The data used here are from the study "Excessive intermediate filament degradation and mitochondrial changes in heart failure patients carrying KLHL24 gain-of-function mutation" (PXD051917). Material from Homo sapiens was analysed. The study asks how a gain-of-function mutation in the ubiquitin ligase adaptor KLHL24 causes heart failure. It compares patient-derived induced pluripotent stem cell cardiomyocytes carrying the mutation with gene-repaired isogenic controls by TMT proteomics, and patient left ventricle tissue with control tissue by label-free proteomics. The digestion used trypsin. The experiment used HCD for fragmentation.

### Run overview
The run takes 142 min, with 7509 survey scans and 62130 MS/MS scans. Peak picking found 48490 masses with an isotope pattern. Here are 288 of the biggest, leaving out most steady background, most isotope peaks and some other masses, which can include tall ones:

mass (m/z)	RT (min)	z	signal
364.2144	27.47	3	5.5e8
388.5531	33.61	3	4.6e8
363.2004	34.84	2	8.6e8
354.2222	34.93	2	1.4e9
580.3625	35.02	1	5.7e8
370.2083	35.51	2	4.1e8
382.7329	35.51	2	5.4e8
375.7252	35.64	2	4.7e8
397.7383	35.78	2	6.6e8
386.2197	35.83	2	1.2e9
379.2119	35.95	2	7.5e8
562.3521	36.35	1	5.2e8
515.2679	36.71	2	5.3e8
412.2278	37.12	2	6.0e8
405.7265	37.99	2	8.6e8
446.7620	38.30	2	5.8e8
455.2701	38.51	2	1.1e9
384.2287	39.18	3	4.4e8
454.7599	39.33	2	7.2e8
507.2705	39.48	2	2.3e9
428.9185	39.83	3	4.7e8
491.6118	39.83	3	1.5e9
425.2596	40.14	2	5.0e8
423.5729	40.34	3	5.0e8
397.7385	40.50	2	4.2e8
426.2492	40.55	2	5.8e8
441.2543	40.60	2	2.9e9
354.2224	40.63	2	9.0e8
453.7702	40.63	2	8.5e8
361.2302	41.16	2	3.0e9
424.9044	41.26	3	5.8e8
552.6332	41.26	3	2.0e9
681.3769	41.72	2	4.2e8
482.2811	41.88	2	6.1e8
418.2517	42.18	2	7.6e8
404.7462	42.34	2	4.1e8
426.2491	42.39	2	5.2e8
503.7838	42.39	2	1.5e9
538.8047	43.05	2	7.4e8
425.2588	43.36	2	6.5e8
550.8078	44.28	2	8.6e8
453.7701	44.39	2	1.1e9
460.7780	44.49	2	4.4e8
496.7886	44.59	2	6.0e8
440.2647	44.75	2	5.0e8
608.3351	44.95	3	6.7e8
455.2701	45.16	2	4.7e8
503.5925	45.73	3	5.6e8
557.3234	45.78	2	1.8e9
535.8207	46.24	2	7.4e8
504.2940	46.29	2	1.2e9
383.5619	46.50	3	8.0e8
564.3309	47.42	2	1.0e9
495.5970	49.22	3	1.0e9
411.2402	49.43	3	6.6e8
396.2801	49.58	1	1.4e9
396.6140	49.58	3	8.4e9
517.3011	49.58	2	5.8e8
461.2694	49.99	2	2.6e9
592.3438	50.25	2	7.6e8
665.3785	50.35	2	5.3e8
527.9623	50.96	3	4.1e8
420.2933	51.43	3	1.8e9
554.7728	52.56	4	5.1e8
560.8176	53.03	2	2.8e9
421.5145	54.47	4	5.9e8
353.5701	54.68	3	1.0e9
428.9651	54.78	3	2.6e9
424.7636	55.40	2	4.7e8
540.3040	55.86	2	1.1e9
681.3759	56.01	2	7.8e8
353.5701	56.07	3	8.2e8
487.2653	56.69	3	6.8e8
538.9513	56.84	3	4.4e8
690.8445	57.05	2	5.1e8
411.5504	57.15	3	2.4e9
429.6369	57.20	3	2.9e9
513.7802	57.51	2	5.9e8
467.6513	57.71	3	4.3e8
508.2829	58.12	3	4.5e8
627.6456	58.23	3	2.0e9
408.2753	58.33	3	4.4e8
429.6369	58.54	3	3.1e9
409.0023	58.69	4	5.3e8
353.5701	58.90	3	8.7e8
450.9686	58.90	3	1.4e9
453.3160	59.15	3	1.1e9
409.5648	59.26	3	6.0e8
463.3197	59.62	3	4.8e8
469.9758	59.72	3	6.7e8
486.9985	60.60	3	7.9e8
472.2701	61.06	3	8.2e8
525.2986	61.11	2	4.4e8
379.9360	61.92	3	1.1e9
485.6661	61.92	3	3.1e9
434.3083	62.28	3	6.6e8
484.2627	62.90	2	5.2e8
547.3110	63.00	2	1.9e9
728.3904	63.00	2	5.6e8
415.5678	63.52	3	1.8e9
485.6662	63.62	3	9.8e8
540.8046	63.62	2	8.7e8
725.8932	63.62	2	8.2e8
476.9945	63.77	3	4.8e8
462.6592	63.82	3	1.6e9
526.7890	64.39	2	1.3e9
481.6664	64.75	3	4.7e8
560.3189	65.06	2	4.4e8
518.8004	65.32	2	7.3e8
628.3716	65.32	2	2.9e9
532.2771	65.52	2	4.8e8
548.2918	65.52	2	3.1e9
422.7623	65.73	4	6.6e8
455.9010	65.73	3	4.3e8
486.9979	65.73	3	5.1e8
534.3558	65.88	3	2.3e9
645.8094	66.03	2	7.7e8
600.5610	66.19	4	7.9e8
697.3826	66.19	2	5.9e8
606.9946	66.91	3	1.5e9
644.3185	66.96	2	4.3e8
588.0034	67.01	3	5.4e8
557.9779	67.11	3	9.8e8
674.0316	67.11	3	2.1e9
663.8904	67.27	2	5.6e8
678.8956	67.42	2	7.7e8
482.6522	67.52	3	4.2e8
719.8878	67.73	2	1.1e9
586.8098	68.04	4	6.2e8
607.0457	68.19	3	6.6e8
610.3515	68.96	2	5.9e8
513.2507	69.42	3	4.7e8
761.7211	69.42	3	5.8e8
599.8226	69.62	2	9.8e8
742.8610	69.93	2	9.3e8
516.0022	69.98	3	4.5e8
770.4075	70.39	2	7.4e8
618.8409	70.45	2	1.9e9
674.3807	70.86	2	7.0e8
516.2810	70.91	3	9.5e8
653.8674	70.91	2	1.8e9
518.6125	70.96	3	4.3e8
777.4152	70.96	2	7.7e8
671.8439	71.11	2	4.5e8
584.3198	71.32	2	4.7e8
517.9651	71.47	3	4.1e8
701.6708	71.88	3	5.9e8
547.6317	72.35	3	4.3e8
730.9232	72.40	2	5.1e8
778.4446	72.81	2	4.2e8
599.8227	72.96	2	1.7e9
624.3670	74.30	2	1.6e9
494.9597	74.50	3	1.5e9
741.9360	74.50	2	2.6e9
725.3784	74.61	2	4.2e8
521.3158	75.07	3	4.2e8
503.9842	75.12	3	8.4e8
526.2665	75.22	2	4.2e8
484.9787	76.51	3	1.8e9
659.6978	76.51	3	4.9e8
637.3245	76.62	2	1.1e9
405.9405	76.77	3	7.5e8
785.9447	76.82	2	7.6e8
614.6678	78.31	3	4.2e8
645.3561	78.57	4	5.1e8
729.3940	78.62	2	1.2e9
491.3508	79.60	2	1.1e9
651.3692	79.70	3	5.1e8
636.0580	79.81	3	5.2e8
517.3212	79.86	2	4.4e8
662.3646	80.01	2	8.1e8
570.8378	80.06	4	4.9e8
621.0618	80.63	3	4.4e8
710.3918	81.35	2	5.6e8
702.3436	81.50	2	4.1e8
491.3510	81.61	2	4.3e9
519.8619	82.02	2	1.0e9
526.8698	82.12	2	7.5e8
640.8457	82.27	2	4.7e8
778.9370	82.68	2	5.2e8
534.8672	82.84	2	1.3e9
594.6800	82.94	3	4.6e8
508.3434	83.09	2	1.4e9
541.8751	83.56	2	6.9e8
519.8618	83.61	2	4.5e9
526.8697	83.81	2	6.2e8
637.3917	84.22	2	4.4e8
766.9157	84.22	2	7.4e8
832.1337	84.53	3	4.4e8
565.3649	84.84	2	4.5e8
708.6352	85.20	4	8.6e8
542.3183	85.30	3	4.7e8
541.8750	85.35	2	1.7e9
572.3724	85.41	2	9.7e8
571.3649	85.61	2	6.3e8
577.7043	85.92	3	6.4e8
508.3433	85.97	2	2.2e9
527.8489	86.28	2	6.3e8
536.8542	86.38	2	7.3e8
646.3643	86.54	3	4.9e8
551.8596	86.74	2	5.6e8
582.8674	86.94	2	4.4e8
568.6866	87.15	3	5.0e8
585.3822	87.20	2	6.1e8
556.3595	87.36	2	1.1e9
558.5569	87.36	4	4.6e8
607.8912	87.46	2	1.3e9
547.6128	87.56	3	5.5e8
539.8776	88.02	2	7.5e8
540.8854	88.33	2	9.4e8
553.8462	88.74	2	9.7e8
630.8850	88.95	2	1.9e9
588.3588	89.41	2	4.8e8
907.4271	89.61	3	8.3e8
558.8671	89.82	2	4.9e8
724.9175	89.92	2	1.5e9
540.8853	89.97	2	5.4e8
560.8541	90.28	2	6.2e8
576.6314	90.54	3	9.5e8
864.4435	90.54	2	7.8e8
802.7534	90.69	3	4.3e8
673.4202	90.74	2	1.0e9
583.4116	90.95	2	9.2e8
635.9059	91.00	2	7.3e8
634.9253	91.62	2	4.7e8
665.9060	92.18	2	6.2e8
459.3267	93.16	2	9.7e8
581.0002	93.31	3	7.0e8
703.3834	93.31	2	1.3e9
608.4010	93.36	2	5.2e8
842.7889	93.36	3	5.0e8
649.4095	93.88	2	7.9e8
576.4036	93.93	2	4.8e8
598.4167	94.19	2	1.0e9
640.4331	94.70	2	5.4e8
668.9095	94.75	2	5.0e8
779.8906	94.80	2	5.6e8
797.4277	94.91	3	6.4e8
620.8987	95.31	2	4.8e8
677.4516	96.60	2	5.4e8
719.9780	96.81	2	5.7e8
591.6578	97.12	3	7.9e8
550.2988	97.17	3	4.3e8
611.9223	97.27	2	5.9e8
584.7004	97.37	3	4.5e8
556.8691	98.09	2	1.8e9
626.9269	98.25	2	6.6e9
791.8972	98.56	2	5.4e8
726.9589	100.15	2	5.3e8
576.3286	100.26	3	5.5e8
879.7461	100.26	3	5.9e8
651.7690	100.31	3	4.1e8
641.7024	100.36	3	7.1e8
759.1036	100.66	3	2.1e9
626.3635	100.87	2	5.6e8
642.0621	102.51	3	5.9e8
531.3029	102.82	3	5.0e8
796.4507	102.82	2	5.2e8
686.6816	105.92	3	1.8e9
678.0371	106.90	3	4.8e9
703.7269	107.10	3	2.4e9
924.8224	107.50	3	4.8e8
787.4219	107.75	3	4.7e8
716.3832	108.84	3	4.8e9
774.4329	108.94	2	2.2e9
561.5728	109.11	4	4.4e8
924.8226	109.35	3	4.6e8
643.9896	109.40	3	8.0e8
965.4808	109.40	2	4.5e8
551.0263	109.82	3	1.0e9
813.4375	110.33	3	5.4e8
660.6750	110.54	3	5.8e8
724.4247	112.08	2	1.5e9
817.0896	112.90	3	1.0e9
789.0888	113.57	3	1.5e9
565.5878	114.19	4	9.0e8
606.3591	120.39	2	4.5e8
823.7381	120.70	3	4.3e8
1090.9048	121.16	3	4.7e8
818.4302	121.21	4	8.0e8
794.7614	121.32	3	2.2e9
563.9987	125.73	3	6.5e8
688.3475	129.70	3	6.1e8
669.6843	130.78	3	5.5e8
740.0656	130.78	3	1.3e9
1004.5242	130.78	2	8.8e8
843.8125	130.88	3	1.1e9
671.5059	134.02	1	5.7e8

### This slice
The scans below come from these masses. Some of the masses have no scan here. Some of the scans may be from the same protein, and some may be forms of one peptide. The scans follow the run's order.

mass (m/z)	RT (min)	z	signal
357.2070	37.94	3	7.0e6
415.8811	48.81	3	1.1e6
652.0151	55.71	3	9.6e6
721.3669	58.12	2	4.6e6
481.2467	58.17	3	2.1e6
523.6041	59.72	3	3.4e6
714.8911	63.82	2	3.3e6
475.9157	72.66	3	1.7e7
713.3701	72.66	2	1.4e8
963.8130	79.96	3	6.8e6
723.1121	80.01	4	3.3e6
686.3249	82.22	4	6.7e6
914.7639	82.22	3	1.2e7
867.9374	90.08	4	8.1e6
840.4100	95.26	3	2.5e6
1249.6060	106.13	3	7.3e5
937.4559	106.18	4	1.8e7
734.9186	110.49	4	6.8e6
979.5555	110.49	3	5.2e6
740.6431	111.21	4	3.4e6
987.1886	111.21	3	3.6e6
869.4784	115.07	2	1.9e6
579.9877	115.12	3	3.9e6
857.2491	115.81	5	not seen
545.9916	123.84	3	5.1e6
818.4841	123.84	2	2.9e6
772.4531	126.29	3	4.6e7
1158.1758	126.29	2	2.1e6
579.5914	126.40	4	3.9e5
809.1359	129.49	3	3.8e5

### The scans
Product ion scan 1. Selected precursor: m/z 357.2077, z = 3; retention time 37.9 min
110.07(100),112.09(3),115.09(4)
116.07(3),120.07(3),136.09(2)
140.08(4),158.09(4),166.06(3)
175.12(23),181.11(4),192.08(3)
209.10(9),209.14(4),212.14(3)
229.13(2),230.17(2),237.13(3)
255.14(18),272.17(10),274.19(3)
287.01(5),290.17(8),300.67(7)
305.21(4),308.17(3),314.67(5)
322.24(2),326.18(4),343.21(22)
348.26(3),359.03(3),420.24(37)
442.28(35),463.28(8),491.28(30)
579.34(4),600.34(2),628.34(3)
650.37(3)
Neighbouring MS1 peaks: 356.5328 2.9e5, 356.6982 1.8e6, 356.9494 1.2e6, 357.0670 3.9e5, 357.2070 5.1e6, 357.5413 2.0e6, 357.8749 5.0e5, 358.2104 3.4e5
What each peak is:
175.12,y1 +R
272.17,y2 +P
343.21,y3 +A
442.28,y4 +V
579.34,y5 +H
290.17,y5^2
650.37,y6 +A
420.24,b1 +[TMTpro]-D
491.28,b2 +A
628.34,b3 +H
314.67,b3^2
158.09,y1-17
255.14,y2-17
326.18,y3-17
463.28,a2
600.34,a3
181.11,AH-28 internal
209.10,AH internal
209.14,HV-28 internal
237.13,HV internal
308.17,AHV internal
110.07,H immonium
112.09,R-17 immonium
305.21,intact tag
Proposed peptide: [TMTpro]-DAHVAPR (very strong)
Protein: Ubiquitin carboxyl-terminal hydrolase 4 (USP4, Q13107)

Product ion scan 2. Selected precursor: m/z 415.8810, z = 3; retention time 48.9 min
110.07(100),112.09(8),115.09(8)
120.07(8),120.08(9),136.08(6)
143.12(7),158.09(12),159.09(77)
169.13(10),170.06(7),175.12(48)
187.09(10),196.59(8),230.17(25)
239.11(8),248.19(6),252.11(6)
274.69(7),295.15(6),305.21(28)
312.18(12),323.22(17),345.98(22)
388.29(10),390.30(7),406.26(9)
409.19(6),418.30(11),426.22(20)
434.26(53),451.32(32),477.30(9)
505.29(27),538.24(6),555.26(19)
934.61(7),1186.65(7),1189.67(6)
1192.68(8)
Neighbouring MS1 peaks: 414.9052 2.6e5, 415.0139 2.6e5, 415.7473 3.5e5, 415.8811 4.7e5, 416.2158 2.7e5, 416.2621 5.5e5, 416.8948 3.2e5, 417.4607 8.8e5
What each peak is:
175.12,y1 +R
312.18,y2 +H
426.22,y3 +N
555.26,y4 +E
434.26,b1 +[TMTpro]-E
505.29,b2 +A
158.09,y1-17
295.15,y2-17
409.19,y3-17
538.24,y4-17
406.26,a1
477.30,a2
252.11,NH internal
110.07,H immonium
112.09,R-17 immonium
159.09,W immonium
305.21,intact tag
Proposed peptide: [TMTpro]-EAWENHR (very strong)
Protein: Ubiquitin carboxyl-terminal hydrolase 4 (USP4, Q13107)

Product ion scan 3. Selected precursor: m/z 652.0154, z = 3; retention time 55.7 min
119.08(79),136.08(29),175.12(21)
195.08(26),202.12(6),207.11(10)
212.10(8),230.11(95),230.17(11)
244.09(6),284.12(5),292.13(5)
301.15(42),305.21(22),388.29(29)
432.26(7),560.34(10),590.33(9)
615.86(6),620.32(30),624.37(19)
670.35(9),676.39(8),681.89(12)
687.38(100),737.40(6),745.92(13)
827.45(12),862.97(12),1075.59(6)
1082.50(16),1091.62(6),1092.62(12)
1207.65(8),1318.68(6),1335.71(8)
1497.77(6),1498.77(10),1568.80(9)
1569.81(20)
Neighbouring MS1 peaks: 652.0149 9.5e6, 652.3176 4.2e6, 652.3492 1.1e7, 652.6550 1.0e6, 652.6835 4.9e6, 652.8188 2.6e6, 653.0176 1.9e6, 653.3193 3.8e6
What each peak is:
175.12,y1 +R
432.26,y4 +SGL
590.33,y6 +GT
687.38,y7 +P
560.34,y8^2 +K[TMTpro]
624.37,y9^2 +Q
681.89,y10^2 +D
745.92,y11^2 +Q
827.45,y12^2 +Y
862.97,y13^2 +A
230.11,b2 +TQ
301.15,b3 +A
670.35,y7-17
615.86,y9-17^2
737.40,y11-17^2
212.10,b2-18
284.12,b3-17
202.12,a2
244.09,QD internal
292.13,YQ internal
676.39,DQK[TMTpro] internal
136.08,Y immonium
305.21,intact tag
Proposed peptide: TQAYQDQK[TMTpro]PGTSGLR (very strong)
Protein: Phosphoglucomutase-1 (PGM1, P36871)

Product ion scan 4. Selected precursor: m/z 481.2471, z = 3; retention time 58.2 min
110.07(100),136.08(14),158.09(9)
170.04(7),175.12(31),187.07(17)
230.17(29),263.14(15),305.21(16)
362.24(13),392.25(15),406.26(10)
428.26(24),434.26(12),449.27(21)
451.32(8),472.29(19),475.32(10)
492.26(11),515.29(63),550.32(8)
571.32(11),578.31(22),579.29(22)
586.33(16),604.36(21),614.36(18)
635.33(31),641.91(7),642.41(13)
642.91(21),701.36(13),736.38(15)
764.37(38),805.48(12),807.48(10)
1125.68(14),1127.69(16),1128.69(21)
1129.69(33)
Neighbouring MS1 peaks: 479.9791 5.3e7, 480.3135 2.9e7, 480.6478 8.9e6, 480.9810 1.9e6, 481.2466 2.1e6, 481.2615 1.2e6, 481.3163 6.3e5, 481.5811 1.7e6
What each peak is:
175.12,y1 +R
492.26,y4 +GLM[Oxidation]
579.29,y5 +S
392.25,b1 +[TMTpro]-S
449.27,b2 +G
578.31,b3 +E
635.33,b4 +G
764.37,b5 +E
158.09,y1-17
428.26,y4-64
515.29,y5-64
614.36,y6-64
550.32,a3
736.38,a5
305.21,intact tag
Proposed peptide: [TMTpro]-SGEGEVSGLM[Oxidation]R (very strong)
Protein: Transcription intermediary factor 1-beta (TRIM28, Q13263)
Likely also present: [TMTpro]-GIEHDNPISR, charge 3, m/z 481.26; its peaks: y4 472.29, b2 475.32, y5 586.33, b3 604.36, y6 701.36

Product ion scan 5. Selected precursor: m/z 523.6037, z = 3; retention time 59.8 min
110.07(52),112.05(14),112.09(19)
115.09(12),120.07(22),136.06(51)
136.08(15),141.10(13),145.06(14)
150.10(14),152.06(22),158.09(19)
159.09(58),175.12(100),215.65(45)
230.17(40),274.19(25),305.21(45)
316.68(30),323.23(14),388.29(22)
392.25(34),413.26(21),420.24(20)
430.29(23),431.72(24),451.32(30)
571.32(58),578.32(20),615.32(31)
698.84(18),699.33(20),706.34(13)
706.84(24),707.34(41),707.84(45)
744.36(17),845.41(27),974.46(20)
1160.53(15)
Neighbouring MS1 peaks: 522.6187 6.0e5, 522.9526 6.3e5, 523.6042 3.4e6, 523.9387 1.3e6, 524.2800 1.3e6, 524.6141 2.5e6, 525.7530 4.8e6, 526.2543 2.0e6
What each peak is:
175.12,y1 +R
274.19,y2 +V
430.29,y3 +R
215.65,y3^2
316.68,y5^2 +SD
431.72,y7^2 +TE
392.25,b1 +[TMTpro]-S
578.32,b2 +W
158.09,y1-17
413.26,y3-17
615.32,y5-17
744.36,y6-17
845.41,y7-17
974.46,y8-17
1160.53,y9-17
112.09,R-17 immonium
159.09,W immonium
305.21,intact tag
Proposed peptide: [TMTpro]-SWETESDRVR (very strong)
Protein: Ubiquitin carboxyl-terminal hydrolase 24 (USP24, Q9UPU5)

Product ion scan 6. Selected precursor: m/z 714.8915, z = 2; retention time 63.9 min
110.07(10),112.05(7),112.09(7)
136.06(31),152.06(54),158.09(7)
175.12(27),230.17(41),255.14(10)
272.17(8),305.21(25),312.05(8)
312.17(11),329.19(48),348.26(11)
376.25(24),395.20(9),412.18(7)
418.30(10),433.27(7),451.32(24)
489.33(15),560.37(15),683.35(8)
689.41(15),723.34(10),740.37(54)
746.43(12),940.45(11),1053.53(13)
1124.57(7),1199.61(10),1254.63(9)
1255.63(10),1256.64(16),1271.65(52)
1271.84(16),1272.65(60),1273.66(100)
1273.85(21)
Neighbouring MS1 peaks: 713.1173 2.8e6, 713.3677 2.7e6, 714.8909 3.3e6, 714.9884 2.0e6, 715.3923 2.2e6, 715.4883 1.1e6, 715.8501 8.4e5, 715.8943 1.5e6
What each peak is:
175.12,y1 +R
272.17,y2 +P
329.19,y3 +G
683.35,y7
740.37,y8 +G
940.45,y10 +AE
1053.53,y11 +L
376.25,b1 +[TMTpro]-A
489.33,b2 +L
560.37,b3 +A
689.41,b4 +E
746.43,b5 +G
158.09,y1-17
255.14,y2-17
312.17,y3-17
723.34,y8-17
348.26,a1
412.18,PGAEG internal
112.09,R-17 immonium
305.21,intact tag
Proposed peptide: [TMTpro]-ALAEGPGAEGPR (very strong)
Protein: Transcription intermediary factor 1-beta (TRIM28, Q13263)

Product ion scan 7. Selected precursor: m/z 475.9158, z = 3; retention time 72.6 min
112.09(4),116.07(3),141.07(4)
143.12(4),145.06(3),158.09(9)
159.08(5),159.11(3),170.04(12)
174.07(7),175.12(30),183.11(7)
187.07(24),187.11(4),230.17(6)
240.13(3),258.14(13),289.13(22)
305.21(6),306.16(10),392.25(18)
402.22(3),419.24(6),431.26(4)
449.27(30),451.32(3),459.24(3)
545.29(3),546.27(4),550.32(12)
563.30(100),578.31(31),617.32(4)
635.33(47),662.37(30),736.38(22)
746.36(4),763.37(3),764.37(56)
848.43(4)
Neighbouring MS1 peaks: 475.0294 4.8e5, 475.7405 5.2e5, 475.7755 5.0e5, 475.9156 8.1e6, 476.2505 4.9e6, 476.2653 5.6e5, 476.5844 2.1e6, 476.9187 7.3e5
Compared with scan 4, the neutral mass is about 15.99 Da lighter. Shared peaks include that scan's b1, b2, b3, b4, b5 and y1. Shifted by that mass: scan 4's y5 to 563.30.
What each peak is:
175.12,y1 +R
306.16,y2 +M
419.24,y3 +L
563.30,y5 +SG
662.37,y6 +V
848.43,y8 +GE
392.25,b1 +[TMTpro]-S
449.27,b2 +G
578.31,b3 +E
635.33,b4 +G
764.37,b5 +E
158.09,y1-17
289.13,y2-17
402.22,y3-17
459.24,y4-17
545.29,y5-18
546.27,y5-17
431.26,b2-18
617.32,b4-18
746.36,b5-18
550.32,a3
736.38,a5
145.06,SG internal
159.08,GE-28 internal
159.11,VS-28 internal
187.07,GE internal
187.11,VS internal
240.13,SGL-18 internal
258.14,SGL internal
112.09,R-17 immonium
305.21,intact tag
Proposed peptide: [TMTpro]-SGEGEVSGLMR (very strong)
Protein: Transcription intermediary factor 1-beta (TRIM28, Q13263)

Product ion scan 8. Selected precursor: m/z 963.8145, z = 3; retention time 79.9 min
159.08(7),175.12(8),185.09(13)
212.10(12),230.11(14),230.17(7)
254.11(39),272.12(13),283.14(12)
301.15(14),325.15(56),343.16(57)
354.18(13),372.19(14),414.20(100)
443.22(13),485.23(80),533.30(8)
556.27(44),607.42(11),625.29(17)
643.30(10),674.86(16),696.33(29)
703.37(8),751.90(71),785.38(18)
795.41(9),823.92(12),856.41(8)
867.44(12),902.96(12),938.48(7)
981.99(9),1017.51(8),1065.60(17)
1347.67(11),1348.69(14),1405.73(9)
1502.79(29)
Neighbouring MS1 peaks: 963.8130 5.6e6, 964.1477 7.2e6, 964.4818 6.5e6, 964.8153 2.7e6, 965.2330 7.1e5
What each peak is:
175.12,y1 +R
607.42,y2 +K[TMTpro]
1065.60,y8
533.30,y8^2
674.86,y11^2 +PGE
1405.73,y12 +G
703.37,y12^2
1502.79,y13 +P
751.90,y13^2
795.41,y14^2 +S
823.92,y15^2 +G
867.44,y16^2 +S
902.96,y17^2 +A
938.48,y18^2 +A
981.99,y19^2 +S
1017.51,y20^2 +A
185.09,b2 +[Acetyl]-AA
272.12,b3 +S
343.16,b4 +A
414.20,b5 +A
485.23,b6 +A
556.27,b7 +A
643.30,b8 +S
785.38,b10 +AA
856.41,b11 +A
254.11,b3-18
325.15,b4-18
625.29,b8-18
696.33,b9-18
159.08,AS internal
212.10,GPG internal
230.11,ASA internal
301.15,ASAA internal
Proposed peptide: [Acetyl]-AASAAAASAAAASAASGSPGPGEGSAGGEK[TMTpro]R (very strong)
Protein: Transcription intermediary factor 1-beta (TRIM28, Q13263)

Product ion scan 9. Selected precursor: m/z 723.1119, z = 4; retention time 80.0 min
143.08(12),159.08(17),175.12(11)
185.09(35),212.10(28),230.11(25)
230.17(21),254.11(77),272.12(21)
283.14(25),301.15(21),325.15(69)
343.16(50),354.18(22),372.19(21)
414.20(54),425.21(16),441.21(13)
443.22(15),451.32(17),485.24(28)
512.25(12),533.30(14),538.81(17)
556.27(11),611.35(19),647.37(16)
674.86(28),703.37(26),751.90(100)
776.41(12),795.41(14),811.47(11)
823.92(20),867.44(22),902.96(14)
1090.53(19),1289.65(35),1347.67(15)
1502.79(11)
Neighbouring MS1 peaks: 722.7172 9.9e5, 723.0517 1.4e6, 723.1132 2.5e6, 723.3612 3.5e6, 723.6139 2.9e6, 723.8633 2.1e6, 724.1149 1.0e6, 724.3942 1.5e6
The same neutral mass as scan 8, at another charge and at about the same time. The peaks in common include scan 8's y11^2, y12^2, y13, y13^2, y14^2, y15^2, y16^2 and y17^2.
What each peak is:
175.12,y1 +R
533.30,y8^2
674.86,y11^2 +PGE
703.37,y12^2 +G
1502.79,y13 +P
751.90,y13^2
795.41,y14^2 +S
823.92,y15^2 +G
867.44,y16^2 +S
902.96,y17^2 +A
185.09,b2 +[Acetyl]-AA
272.12,b3 +S
343.16,b4 +A
414.20,b5 +A
485.24,b6 +A
556.27,b7 +A
254.11,b3-18
325.15,b4-18
143.08,AA internal
159.08,AS internal
212.10,GPG internal
230.11,ASA internal
301.15,ASAA internal
Proposed peptide: [Acetyl]-AASAAAASAAAASAASGSPGPGEGSAGGEK[TMTpro]R (very strong)
Protein: Transcription intermediary factor 1-beta (TRIM28, Q13263)

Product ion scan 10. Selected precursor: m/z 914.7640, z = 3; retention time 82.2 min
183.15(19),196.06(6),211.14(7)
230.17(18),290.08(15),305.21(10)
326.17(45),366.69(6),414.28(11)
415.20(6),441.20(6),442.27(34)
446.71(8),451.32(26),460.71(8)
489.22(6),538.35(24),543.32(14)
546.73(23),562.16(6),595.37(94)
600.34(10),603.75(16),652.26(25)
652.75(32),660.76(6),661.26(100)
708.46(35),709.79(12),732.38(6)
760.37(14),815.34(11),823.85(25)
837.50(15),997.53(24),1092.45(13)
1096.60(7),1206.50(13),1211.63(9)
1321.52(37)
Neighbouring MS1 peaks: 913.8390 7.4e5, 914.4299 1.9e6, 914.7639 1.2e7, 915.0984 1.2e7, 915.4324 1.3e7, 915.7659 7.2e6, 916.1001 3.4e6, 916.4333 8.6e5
What each peak is:
451.32,y1 +K[TMTpro]
538.35,y2 +S
595.37,y3 +G
708.46,y4 +I
837.50,y5 +E
997.53,y6 +C[Carbamidomethyl]
1096.60,y7 +V
1211.63,y8 +D
442.27,b1 +[TMTpro]-H
543.32,b2 +T
600.34,b3 +G
760.37,b4 +C[Carbamidomethyl]
460.71,b5^2 +C[Carbamidomethyl]
489.22,b6^2 +G
1092.45,b7 +D
546.73,b7^2
1206.50,b8 +N
603.75,b8^2
1321.52,b9 +D
661.26,b9^2
709.79,b10^2 +P
823.85,b12^2 +ID
652.26,b9-18^2
652.75,b9-17^2
815.34,b12-17^2
414.28,a1
732.38,a4
183.15,PI-28 internal
211.14,PI internal
290.08,C[Carbamidomethyl]E internal
326.17,DPI internal
441.20,DPID internal
305.21,intact tag
Proposed peptide: [TMTpro]-HTGC[Carbamidomethyl]C[Carbamidomethyl]GDNDPIDVC[Carbamidomethyl]EIGSK[TMTpro] (very strong)
Protein: Inorganic pyrophosphatase (PPA1, Q15181)

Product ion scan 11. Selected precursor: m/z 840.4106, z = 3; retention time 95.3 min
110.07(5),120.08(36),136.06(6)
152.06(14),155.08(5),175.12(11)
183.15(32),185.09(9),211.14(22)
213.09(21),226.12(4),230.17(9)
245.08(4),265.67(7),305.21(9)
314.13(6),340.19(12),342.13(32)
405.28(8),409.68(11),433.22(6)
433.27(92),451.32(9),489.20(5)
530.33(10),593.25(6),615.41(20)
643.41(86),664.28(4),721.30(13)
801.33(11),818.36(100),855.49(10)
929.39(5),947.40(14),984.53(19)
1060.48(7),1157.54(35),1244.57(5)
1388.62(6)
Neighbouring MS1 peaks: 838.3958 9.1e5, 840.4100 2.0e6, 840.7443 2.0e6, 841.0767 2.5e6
What each peak is:
175.12,y1 +R
433.22,y4 +NGS
593.25,y5 +C[Carbamidomethyl]
664.28,y6 +A
721.30,y7 +G
818.36,y8 +P
409.68,y8^2
947.40,y9 +E
1060.48,y10 +L
1157.54,y11 +P
1244.57,y12 +S
1388.62,y14 +GS
433.27,b1 +[TMTpro]-Q
530.33,b2 +P
643.41,b3 +L
855.49,b5 +PD
984.53,b6 +E
801.33,y8-17
929.39,y9-18
405.28,a1
615.41,a3
155.08,PG internal
183.15,PL-28 internal
185.09,SP internal
211.14,PL internal
213.09,PD internal
226.12,PGA internal
245.08,DE internal
340.19,PLE internal
342.13,PDE internal
489.20,PDEF internal
120.08,F immonium
305.21,intact tag
Proposed peptide: [TMTpro]-QPLPDEFGSSPLEPGAC[Carbamidomethyl]NGSR (very strong)
Protein: Ubiquitin carboxyl-terminal hydrolase 4 (USP4, Q13107)

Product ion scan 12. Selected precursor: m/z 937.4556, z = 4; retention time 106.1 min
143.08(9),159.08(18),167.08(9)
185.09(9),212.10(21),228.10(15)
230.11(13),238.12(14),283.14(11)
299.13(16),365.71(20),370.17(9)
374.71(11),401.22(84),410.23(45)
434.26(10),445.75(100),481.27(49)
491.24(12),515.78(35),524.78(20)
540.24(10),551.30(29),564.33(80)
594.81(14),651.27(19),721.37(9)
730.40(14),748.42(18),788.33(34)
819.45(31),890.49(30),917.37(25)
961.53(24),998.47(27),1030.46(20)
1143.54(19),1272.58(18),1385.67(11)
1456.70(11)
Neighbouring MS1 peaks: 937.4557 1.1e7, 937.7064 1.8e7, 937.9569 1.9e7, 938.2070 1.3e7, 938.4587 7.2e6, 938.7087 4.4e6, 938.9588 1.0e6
What each peak is:
491.24,y4
651.27,y5 +C[Carbamidomethyl]
788.33,y6 +H
917.37,y7 +E
1030.46,y8 +L
1143.54,y9 +L
1272.58,y10 +E
1385.67,y11 +L
1456.70,y12 +A
998.47,y19^2
564.33,b3 +[TMTpro]-STA
748.42,b5 +PS
819.45,b6 +A
890.49,b7 +A
961.53,b8 +A
730.40,b5-18
143.08,AA internal
159.08,SA internal
167.08,PS-18 internal
185.09,PS internal
212.10,SAA-18 internal
230.11,SAA internal
283.14,PAGG internal
Proposed peptide: [TMTpro]-STAPSAAASASASAAASSPAGGGAEALELLEHC[Carbamidomethyl]GVC[Carbamidomethyl]R (strong)
Protein: Transcription intermediary factor 1-beta (TRIM28, Q13263)

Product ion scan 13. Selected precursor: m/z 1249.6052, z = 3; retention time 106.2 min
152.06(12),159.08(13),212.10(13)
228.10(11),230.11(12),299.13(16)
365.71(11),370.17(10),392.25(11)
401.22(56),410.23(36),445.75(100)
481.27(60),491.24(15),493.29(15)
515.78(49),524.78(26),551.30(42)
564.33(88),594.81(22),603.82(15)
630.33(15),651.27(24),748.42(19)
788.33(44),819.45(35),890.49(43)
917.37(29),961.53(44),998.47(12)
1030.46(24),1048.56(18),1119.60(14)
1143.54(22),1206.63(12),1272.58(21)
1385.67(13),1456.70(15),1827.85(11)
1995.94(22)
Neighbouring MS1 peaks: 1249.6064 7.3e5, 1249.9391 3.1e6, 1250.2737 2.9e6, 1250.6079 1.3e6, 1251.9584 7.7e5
The same neutral mass as scan 12, at another charge and at about the same time. Shared peaks include that scan's y6, y7, y8, y9, y10, y11, y12 and y19^2.
What each peak is:
491.24,y4
651.27,y5 +C[Carbamidomethyl]
788.33,y6 +H
917.37,y7 +E
1030.46,y8 +L
1143.54,y9 +L
1272.58,y10 +E
1385.67,y11 +L
1456.70,y12 +A
1827.85,y17
1995.94,y19 +PA
998.47,y19^2
392.25,b1 +[TMTpro]-S
493.29,b2 +T
564.33,b3 +A
748.42,b5 +PS
819.45,b6 +A
890.49,b7 +A
961.53,b8 +A
1048.56,b9 +S
1119.60,b10 +A
1206.63,b11 +S
159.08,SA internal
212.10,SAA-18 internal
230.11,SAA internal
Proposed peptide: [TMTpro]-STAPSAAASASASAAASSPAGGGAEALELLEHC[Carbamidomethyl]GVC[Carbamidomethyl]R (very strong)
Protein: Transcription intermediary factor 1-beta (TRIM28, Q13263)

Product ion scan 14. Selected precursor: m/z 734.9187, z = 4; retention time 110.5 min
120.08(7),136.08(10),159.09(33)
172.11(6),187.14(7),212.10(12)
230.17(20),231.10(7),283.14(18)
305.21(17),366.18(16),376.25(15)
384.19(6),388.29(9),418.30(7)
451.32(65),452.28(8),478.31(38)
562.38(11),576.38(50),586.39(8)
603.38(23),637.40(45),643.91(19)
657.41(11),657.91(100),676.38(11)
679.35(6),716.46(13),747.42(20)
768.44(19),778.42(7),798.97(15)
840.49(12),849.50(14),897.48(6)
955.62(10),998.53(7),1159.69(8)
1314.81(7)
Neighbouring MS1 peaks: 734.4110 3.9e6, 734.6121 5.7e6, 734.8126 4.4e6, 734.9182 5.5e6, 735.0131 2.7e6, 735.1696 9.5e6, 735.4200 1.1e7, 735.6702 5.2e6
What each peak is:
451.32,y1 +K[TMTpro]
637.40,y2 +W
768.44,y3 +M
897.48,y4 +E
998.53,y5 +T
452.28,b1 +[TMTpro]-F
955.62,b3 +AK[TMTpro]
478.31,b3^2
576.38,b5^2 +PV
1314.81,b6 +Y
657.91,b6^2
798.97,b9^2 +PGQ
849.50,b10^2 +T
840.49,b10-18^2
231.10,TE internal
283.14,PGQ internal
384.19,PGQT internal
120.08,F immonium
136.08,Y immonium
159.09,W immonium
305.21,intact tag
Proposed peptide: [TMTpro]-FAK[TMTpro]PVYPGQTLQTEMWK[TMTpro] (very strong)
Protein: Peroxisomal multifunctional enzyme type 2 (HSD17B4, P51659)
Likely also present: [TMTpro]-EIEAIESDSFVQQTFR, charge 3, m/z 735.05; its peaks: b3 676.38, y5 679.35, b4 747.42, y6 778.42

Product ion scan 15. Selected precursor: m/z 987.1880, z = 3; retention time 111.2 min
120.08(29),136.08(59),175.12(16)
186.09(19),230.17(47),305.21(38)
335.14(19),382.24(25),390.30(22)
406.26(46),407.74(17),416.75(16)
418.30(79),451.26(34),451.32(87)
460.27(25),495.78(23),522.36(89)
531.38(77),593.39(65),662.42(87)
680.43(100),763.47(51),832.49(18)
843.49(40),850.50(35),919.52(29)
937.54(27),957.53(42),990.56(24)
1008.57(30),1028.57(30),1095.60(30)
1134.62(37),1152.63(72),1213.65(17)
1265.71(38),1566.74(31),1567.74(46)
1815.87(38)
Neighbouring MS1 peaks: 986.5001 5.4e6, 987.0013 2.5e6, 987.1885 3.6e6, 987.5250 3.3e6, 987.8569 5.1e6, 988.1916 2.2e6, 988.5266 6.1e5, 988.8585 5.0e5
What each peak is:
451.32,y1 +K[TMTpro]
522.36,y2 +A
593.39,y3 +A
680.43,y4 +S
843.49,y5 +Y
957.53,y6 +N
1028.57,y7 +A
1213.65,y9 +GQ
418.30,b1 +[TMTpro]-I
531.38,b2 +I
662.42,b3 +M
763.47,b4 +T
850.50,b5 +S
937.54,b6 +S
1008.57,b7 +A
1095.60,b8 +S
1152.63,b9 +G
1265.71,b10 +I
832.49,b5-18
919.52,b6-18
990.56,b7-18
1134.62,b9-18
390.30,a1
186.09,GQ internal
335.14,YGN internal
120.08,F immonium
136.08,Y immonium
305.21,intact tag
Proposed peptide: [TMTpro]-IIMTSSASGIYGNFGQANYSAAK[TMTpro] (very strong)
Protein: Peroxisomal multifunctional enzyme type 2 (HSD17B4, P51659)

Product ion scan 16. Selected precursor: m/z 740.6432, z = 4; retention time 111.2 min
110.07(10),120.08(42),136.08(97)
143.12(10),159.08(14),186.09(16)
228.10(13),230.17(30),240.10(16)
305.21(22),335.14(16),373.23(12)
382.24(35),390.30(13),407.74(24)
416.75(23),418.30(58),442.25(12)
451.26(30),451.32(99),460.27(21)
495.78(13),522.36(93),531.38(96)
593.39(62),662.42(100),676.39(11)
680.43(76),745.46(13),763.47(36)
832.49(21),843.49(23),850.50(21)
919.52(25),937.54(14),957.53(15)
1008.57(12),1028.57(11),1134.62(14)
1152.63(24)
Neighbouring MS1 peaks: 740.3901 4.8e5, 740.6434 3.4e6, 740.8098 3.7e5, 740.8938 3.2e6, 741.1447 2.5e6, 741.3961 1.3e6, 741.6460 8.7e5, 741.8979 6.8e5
Same neutral mass as scan 15, in a different charge state and at about the same time. Shared peaks include that scan's b9, y1, y2, y3, y4, y5, y6 and y7.
What each peak is:
451.32,y1 +K[TMTpro]
522.36,y2 +A
593.39,y3 +A
680.43,y4 +S
843.49,y5 +Y
957.53,y6 +N
1028.57,y7 +A
418.30,b1 +[TMTpro]-I
531.38,b2 +I
662.42,b3 +M
763.47,b4 +T
850.50,b5 +S
937.54,b6 +S
1008.57,b7 +A
1152.63,b9 +SG
745.46,b4-18
832.49,b5-18
919.52,b6-18
1134.62,b9-18
390.30,a1
159.08,SA internal
186.09,GQ internal
335.14,YGN internal
120.08,F immonium
136.08,Y immonium
305.21,intact tag
Proposed peptide: [TMTpro]-IIMTSSASGIYGNFGQANYSAAK[TMTpro] (very strong)
Protein: Peroxisomal multifunctional enzyme type 2 (HSD17B4, P51659)

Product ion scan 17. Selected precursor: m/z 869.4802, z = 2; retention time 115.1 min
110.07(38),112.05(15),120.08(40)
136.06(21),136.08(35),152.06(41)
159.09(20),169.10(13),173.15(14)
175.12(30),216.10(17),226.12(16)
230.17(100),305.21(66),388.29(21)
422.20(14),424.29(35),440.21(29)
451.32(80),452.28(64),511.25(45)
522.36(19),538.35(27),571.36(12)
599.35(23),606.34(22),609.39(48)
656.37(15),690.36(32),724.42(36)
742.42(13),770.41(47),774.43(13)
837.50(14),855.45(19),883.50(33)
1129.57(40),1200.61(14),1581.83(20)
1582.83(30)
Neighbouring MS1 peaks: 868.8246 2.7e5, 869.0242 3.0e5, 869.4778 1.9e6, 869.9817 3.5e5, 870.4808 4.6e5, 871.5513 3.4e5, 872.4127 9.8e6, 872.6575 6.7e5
What each peak is:
451.32,y1 +K[TMTpro]
538.35,y2 +S
609.39,y3 +A
724.42,y4 +D
855.45,y5 +M
452.28,b1 +[TMTpro]-F
599.35,b2 +F
656.37,b3 +G
770.41,b4 +N
883.50,b5 +L
1129.57,b7 +MD
1200.61,b8 +A
424.29,a1
571.36,a2
742.42,a4
120.08,F immonium
305.21,intact tag
Proposed peptide: [TMTpro]-FFGNLMDASK[TMTpro] (very strong)
Protein: Phosphoglucomutase-1 (PGM1, P36871)

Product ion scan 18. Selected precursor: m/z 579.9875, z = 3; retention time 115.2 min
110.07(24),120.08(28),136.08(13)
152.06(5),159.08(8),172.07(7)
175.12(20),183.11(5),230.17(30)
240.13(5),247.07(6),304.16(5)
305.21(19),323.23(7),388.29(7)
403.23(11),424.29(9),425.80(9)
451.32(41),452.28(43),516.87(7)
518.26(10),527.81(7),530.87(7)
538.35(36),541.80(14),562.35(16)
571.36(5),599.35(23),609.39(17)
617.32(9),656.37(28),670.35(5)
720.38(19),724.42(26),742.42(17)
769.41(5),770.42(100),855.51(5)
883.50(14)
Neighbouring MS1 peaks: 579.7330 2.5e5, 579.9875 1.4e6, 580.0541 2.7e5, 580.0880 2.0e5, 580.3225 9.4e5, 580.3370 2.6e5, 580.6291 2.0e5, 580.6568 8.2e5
Same neutral mass as scan 17, at another charge and at about the same time. Shared peaks include scan 17's b2, b3, b4, b5, y1, y2, y3 and y4.
What each peak is:
451.32,y1 +K[TMTpro]
538.35,y2 +S
609.39,y3 +A
724.42,y4 +D
452.28,b1 +[TMTpro]-F
599.35,b2 +F
656.37,b3 +G
770.42,b4 +N
883.50,b5 +L
424.29,a1
571.36,a2
742.42,a4
159.08,AS internal
172.07,GN internal
247.07,MD internal
120.08,F immonium
305.21,intact tag
Proposed peptide: [TMTpro]-FFGNLMDASK[TMTpro] (very strong)
Protein: Phosphoglucomutase-1 (PGM1, P36871)

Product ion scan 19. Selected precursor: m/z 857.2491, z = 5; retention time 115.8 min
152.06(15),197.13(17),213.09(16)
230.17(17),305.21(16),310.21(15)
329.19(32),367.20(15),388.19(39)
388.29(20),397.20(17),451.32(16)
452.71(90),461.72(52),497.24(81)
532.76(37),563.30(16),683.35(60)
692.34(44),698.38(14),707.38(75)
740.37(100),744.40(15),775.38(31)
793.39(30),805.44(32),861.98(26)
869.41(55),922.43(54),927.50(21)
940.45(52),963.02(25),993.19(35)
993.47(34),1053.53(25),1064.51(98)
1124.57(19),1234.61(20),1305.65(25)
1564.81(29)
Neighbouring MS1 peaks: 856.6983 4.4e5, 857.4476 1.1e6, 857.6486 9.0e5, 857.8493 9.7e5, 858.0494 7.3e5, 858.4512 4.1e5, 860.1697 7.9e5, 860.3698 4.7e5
Relative to scan 6, this peptide measures about 2853.44 Da heavier. Recurring here: that scan's y3, y7, y8, y10 and y11.
What each peak is:
329.19,y3 +GPR
683.35,y7
740.37,y8 +G
869.41,y9 +E
940.45,y10 +A
1053.53,y11 +L
1124.57,y12 +A
1564.81,y16
993.19,y27^3
563.30,b2 +[TMTpro]-EE
692.34,b3 +E
793.39,b4 +T
922.43,b5 +E
993.47,b6 +A
1064.51,b7 +A
1234.61,b9 +IG
1305.65,b10 +A
461.72,y10-18^2
775.38,b4-18
197.13,PV internal
310.21,PVL internal
367.20,APPT internal
305.21,intact tag
Proposed peptide: [TMTpro]-EEETEAAIGAPPTATEGPETK[TMTpro]PVLMALAEGPGAEGPR (strong)
Protein: Transcription intermediary factor 1-beta (TRIM28, Q13263)

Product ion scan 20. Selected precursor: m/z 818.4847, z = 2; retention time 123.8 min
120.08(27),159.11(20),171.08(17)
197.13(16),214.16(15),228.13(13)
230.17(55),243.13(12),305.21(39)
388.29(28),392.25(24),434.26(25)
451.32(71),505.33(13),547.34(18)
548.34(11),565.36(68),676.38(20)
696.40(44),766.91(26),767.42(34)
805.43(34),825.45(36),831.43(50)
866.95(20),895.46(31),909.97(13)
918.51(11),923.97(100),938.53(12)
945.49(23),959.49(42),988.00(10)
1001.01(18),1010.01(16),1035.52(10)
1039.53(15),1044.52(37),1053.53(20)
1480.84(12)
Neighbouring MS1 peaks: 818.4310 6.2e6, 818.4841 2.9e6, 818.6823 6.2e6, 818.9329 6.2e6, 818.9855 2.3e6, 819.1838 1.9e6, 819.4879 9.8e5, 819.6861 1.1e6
What each peak is:
451.32,y1 +K[TMTpro]
392.25,b1 +[TMTpro]-S
505.33,b2 +L
767.42,b4 +DF
120.08,F immonium
305.21,intact tag
Proposed peptide: [TMTpro]-SLDFGFTIK[TMTpro] (very weak); [TMTpro]-SIFDFSALK[TMTpro] (very weak)
The evidence is split between these peptides.
Likely also present: [TMTpro]-ELEEISERLEEAGGATSVQIEMNK[TMTpro], charge 4, m/z 818.43; its peaks: b2 547.34, y2 565.36, b3 676.38, y3 696.40, b4 805.43, y4 825.45, b5 918.51, y5 938.53

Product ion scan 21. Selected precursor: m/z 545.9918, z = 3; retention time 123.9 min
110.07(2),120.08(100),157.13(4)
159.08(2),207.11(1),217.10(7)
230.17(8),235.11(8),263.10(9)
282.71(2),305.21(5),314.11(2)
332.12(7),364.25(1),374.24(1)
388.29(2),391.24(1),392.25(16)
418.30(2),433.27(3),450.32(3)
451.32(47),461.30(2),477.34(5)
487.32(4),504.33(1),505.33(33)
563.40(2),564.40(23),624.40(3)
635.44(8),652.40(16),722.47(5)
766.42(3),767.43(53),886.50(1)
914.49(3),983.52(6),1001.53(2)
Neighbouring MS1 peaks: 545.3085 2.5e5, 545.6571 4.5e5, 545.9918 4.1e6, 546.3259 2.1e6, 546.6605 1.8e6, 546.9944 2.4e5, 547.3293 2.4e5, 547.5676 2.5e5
What each peak is:
451.32,y1 +K[TMTpro]
564.40,y2 +L
282.71,y2^2
635.44,y3 +A
722.47,y4 +S
392.25,b1 +[TMTpro]-S
505.33,b2 +I
652.40,b3 +F
767.43,b4 +D
914.49,b5 +F
1001.53,b6 +S
487.32,b2-18
983.52,b6-18
364.25,a1
477.34,a2
624.40,a3
886.50,a5
159.08,SA internal
207.11,FS-28 internal
217.10,FS-18 internal
235.11,FS internal
263.10,FD internal
120.08,F immonium
305.21,intact tag
Proposed peptide: [TMTpro]-SIFDFSALK[TMTpro] (very strong)
Protein: Phosphoglucomutase-1 (PGM1, P36871)

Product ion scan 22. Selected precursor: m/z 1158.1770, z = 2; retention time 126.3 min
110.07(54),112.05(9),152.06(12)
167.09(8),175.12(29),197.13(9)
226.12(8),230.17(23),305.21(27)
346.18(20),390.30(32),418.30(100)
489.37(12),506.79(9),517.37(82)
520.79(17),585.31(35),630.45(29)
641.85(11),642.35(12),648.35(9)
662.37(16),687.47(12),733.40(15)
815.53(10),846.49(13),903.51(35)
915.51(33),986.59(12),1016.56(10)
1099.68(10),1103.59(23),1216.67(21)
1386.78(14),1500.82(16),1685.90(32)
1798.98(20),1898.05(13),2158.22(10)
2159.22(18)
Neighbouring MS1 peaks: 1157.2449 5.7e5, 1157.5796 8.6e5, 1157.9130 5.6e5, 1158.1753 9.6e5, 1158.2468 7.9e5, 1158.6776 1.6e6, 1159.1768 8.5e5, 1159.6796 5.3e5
What each peak is:
175.12,y1 +R
648.35,y5
915.51,y8 +PAV
1016.56,y9 +T
1103.59,y10 +S
1216.67,y11 +L
1386.78,y13 +GI
1500.82,y14 +N
1685.90,y16 +GQ
1798.98,y17 +I
1898.05,y18 +V
418.30,b1 +[TMTpro]-L
517.37,b2 +V
630.45,b3 +I
687.47,b4 +G
815.53,b5 +Q
986.59,b7 +NG
1099.68,b8 +I
390.30,a1
489.37,a2
305.21,intact tag
Proposed peptide: [TMTpro]-LVIGQNGILSTPAVSC[Carbamidomethyl]IIR (very strong)
Protein: Phosphoglucomutase-1 (PGM1, P36871)
Likely also present: [TMTpro]-ELDALGHELPVLAPQWEGYDELQTDGNR, charge 3, m/z 1157.24; its peaks: y3 346.18, b3 662.37, b4 733.40, b5 846.49, b6 903.51

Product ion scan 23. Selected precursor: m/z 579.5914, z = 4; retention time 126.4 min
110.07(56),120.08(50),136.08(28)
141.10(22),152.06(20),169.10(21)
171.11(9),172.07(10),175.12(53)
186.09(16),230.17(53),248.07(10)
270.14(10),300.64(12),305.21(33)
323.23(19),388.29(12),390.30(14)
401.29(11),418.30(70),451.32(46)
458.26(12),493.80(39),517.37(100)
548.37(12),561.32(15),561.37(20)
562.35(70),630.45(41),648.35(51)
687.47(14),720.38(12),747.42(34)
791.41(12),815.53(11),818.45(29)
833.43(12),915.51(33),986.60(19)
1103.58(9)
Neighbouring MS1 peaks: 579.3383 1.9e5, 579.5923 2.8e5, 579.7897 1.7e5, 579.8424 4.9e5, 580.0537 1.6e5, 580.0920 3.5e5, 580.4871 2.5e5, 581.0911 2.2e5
The same neutral mass as scan 22, in a different charge state and at about the same time. Shared peaks include that scan's b3, b4, b5, b7, y1, y5, y8 and y10.
What each peak is:
175.12,y1 +R
401.29,y3 +II
561.32,y4 +C[Carbamidomethyl]
648.35,y5 +S
747.42,y6 +V
818.45,y7 +A
915.51,y8 +P
458.26,y8^2
1103.58,y10 +ST
418.30,b1 +[TMTpro]-L
517.37,b2 +V
630.45,b3 +I
687.47,b4 +G
815.53,b5 +Q
986.60,b7 +NG
390.30,a1
141.10,PA-28 internal
169.10,PA internal
171.11,IG internal
172.07,NG internal
186.09,GQ internal
248.07,SC[Carbamidomethyl] internal
270.14,TPA internal
305.21,intact tag
Proposed peptide: [TMTpro]-LVIGQNGILSTPAVSC[Carbamidomethyl]IIR (very strong)
Protein: Phosphoglucomutase-1 (PGM1, P36871)

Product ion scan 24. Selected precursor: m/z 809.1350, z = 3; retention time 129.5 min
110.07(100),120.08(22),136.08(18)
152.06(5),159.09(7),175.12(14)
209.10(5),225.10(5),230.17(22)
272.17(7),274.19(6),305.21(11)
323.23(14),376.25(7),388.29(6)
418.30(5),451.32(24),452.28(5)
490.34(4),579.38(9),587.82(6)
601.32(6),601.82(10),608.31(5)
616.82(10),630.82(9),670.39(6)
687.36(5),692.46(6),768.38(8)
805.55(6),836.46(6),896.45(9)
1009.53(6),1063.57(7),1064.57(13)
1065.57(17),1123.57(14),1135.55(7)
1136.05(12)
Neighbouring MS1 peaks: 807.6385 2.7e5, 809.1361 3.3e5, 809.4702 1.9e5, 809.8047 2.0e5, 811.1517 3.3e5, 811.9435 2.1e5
What each peak is:
451.32,y1 +K[TMTpro]
579.38,y2 +Q
692.46,y3 +I
805.55,y4 +L
452.28,b1 +[TMTpro]-F
768.38,b4 +NSD
896.45,b5 +Q
1009.53,b6 +L
1123.57,b7 +N
630.82,b8^2 +H
687.36,b9^2 +L
110.07,H immonium
120.08,F immonium
305.21,intact tag
Proposed peptide: [TMTpro]-FNSDQLNHLFVLIQK[TMTpro] selected as M+1 (very strong)
Protein: Ubiquitin carboxyl-terminal hydrolase 24 (USP24, Q9UPU5)

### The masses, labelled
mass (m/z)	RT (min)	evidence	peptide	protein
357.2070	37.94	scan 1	[TMTpro]-DAHVAPR	USP4
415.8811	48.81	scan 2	[TMTpro]-EAWENHR	USP4
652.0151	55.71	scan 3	TQAYQDQK[TMTpro]PGTSGLR	PGM1
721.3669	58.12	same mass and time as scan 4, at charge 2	[TMTpro]-SGEGEVSGLM[Oxidation]R	TRIM28
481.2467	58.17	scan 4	[TMTpro]-SGEGEVSGLM[Oxidation]R	TRIM28
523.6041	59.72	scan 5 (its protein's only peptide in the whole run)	[TMTpro]-SWETESDRVR	USP24 (rests on one peptide)
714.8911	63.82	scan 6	[TMTpro]-ALAEGPGAEGPR	TRIM28
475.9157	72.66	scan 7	[TMTpro]-SGEGEVSGLMR	TRIM28
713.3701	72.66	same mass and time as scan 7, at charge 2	[TMTpro]-SGEGEVSGLMR	TRIM28
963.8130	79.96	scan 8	[Acetyl]-AASAAAASAAAASAASGSPGPGEGSAGGEK[TMTpro]R	TRIM28
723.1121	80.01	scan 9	[Acetyl]-AASAAAASAAAASAASGSPGPGEGSAGGEK[TMTpro]R	TRIM28
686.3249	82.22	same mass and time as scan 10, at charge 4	[TMTpro]-HTGC[Carbamidomethyl]C[Carbamidomethyl]GDNDPIDVC[Carbamidomethyl]EIGSK[TMTpro]	PPA1
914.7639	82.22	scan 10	[TMTpro]-HTGC[Carbamidomethyl]C[Carbamidomethyl]GDNDPIDVC[Carbamidomethyl]EIGSK[TMTpro]	PPA1
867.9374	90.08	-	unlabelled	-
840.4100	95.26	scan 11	[TMTpro]-QPLPDEFGSSPLEPGAC[Carbamidomethyl]NGSR	USP4
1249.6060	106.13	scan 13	[TMTpro]-STAPSAAASASASAAASSPAGGGAEALELLEHC[Carbamidomethyl]GVC[Carbamidomethyl]R	TRIM28
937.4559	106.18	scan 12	[TMTpro]-STAPSAAASASASAAASSPAGGGAEALELLEHC[Carbamidomethyl]GVC[Carbamidomethyl]R	TRIM28
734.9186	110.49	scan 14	[TMTpro]-FAK[TMTpro]PVYPGQTLQTEMWK[TMTpro]	HSD17B4
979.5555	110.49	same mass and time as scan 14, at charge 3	[TMTpro]-FAK[TMTpro]PVYPGQTLQTEMWK[TMTpro]	HSD17B4
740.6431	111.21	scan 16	[TMTpro]-IIMTSSASGIYGNFGQANYSAAK[TMTpro]	HSD17B4
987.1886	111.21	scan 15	[TMTpro]-IIMTSSASGIYGNFGQANYSAAK[TMTpro]	HSD17B4
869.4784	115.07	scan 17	[TMTpro]-FFGNLMDASK[TMTpro]	PGM1
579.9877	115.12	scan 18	[TMTpro]-FFGNLMDASK[TMTpro]	PGM1
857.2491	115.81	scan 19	[TMTpro]-EEETEAAIGAPPTATEGPETK[TMTpro]PVLMALAEGPGAEGPR	TRIM28
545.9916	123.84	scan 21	[TMTpro]-SIFDFSALK[TMTpro]	PGM1
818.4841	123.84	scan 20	[TMTpro]-SLDFGFTIK[TMTpro] (only a guess)	-
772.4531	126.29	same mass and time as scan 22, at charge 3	[TMTpro]-LVIGQNGILSTPAVSC[Carbamidomethyl]IIR	PGM1
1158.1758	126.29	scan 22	[TMTpro]-LVIGQNGILSTPAVSC[Carbamidomethyl]IIR	PGM1
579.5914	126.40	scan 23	[TMTpro]-LVIGQNGILSTPAVSC[Carbamidomethyl]IIR	PGM1
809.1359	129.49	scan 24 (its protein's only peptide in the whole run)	[TMTpro]-FNSDQLNHLFVLIQK[TMTpro] selected as M+1	USP24 (rests on one peptide)

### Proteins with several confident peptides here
- Scans 1, 2 and 11: 3 peptides of Ubiquitin carboxyl-terminal hydrolase 4 (USP4, Q13107). These scans cover residues 367-373, 434-440 and 633-653 of its 963 residues.
- Scans 3, 17, 18, 21, 22 and 23: 4 peptides of Phosphoglucomutase-1 (PGM1, P36871). These scans cover residues 9-23, 86-104, 201-209 and 361-370 of its 562 residues.
- Scans 4, 6, 7, 8, 9, 12, 13 and 19: 5 peptides of Transcription intermediary factor 1-beta (TRIM28, Q13263). These scans cover residues 2-69, 473-483 and 555-591 of its 835 residues.
- Scans 5 and 24: 2 peptides of Ubiquitin carboxyl-terminal hydrolase 24 (USP24, Q9UPU5). These scans cover residues 504-528 of its 2620 residues.
- Scans 14, 15 and 16: 2 peptides of Peroxisomal multifunctional enzyme type 2 (HSD17B4, P51659). These scans cover residues 146-168 and 563-579 of its 736 residues.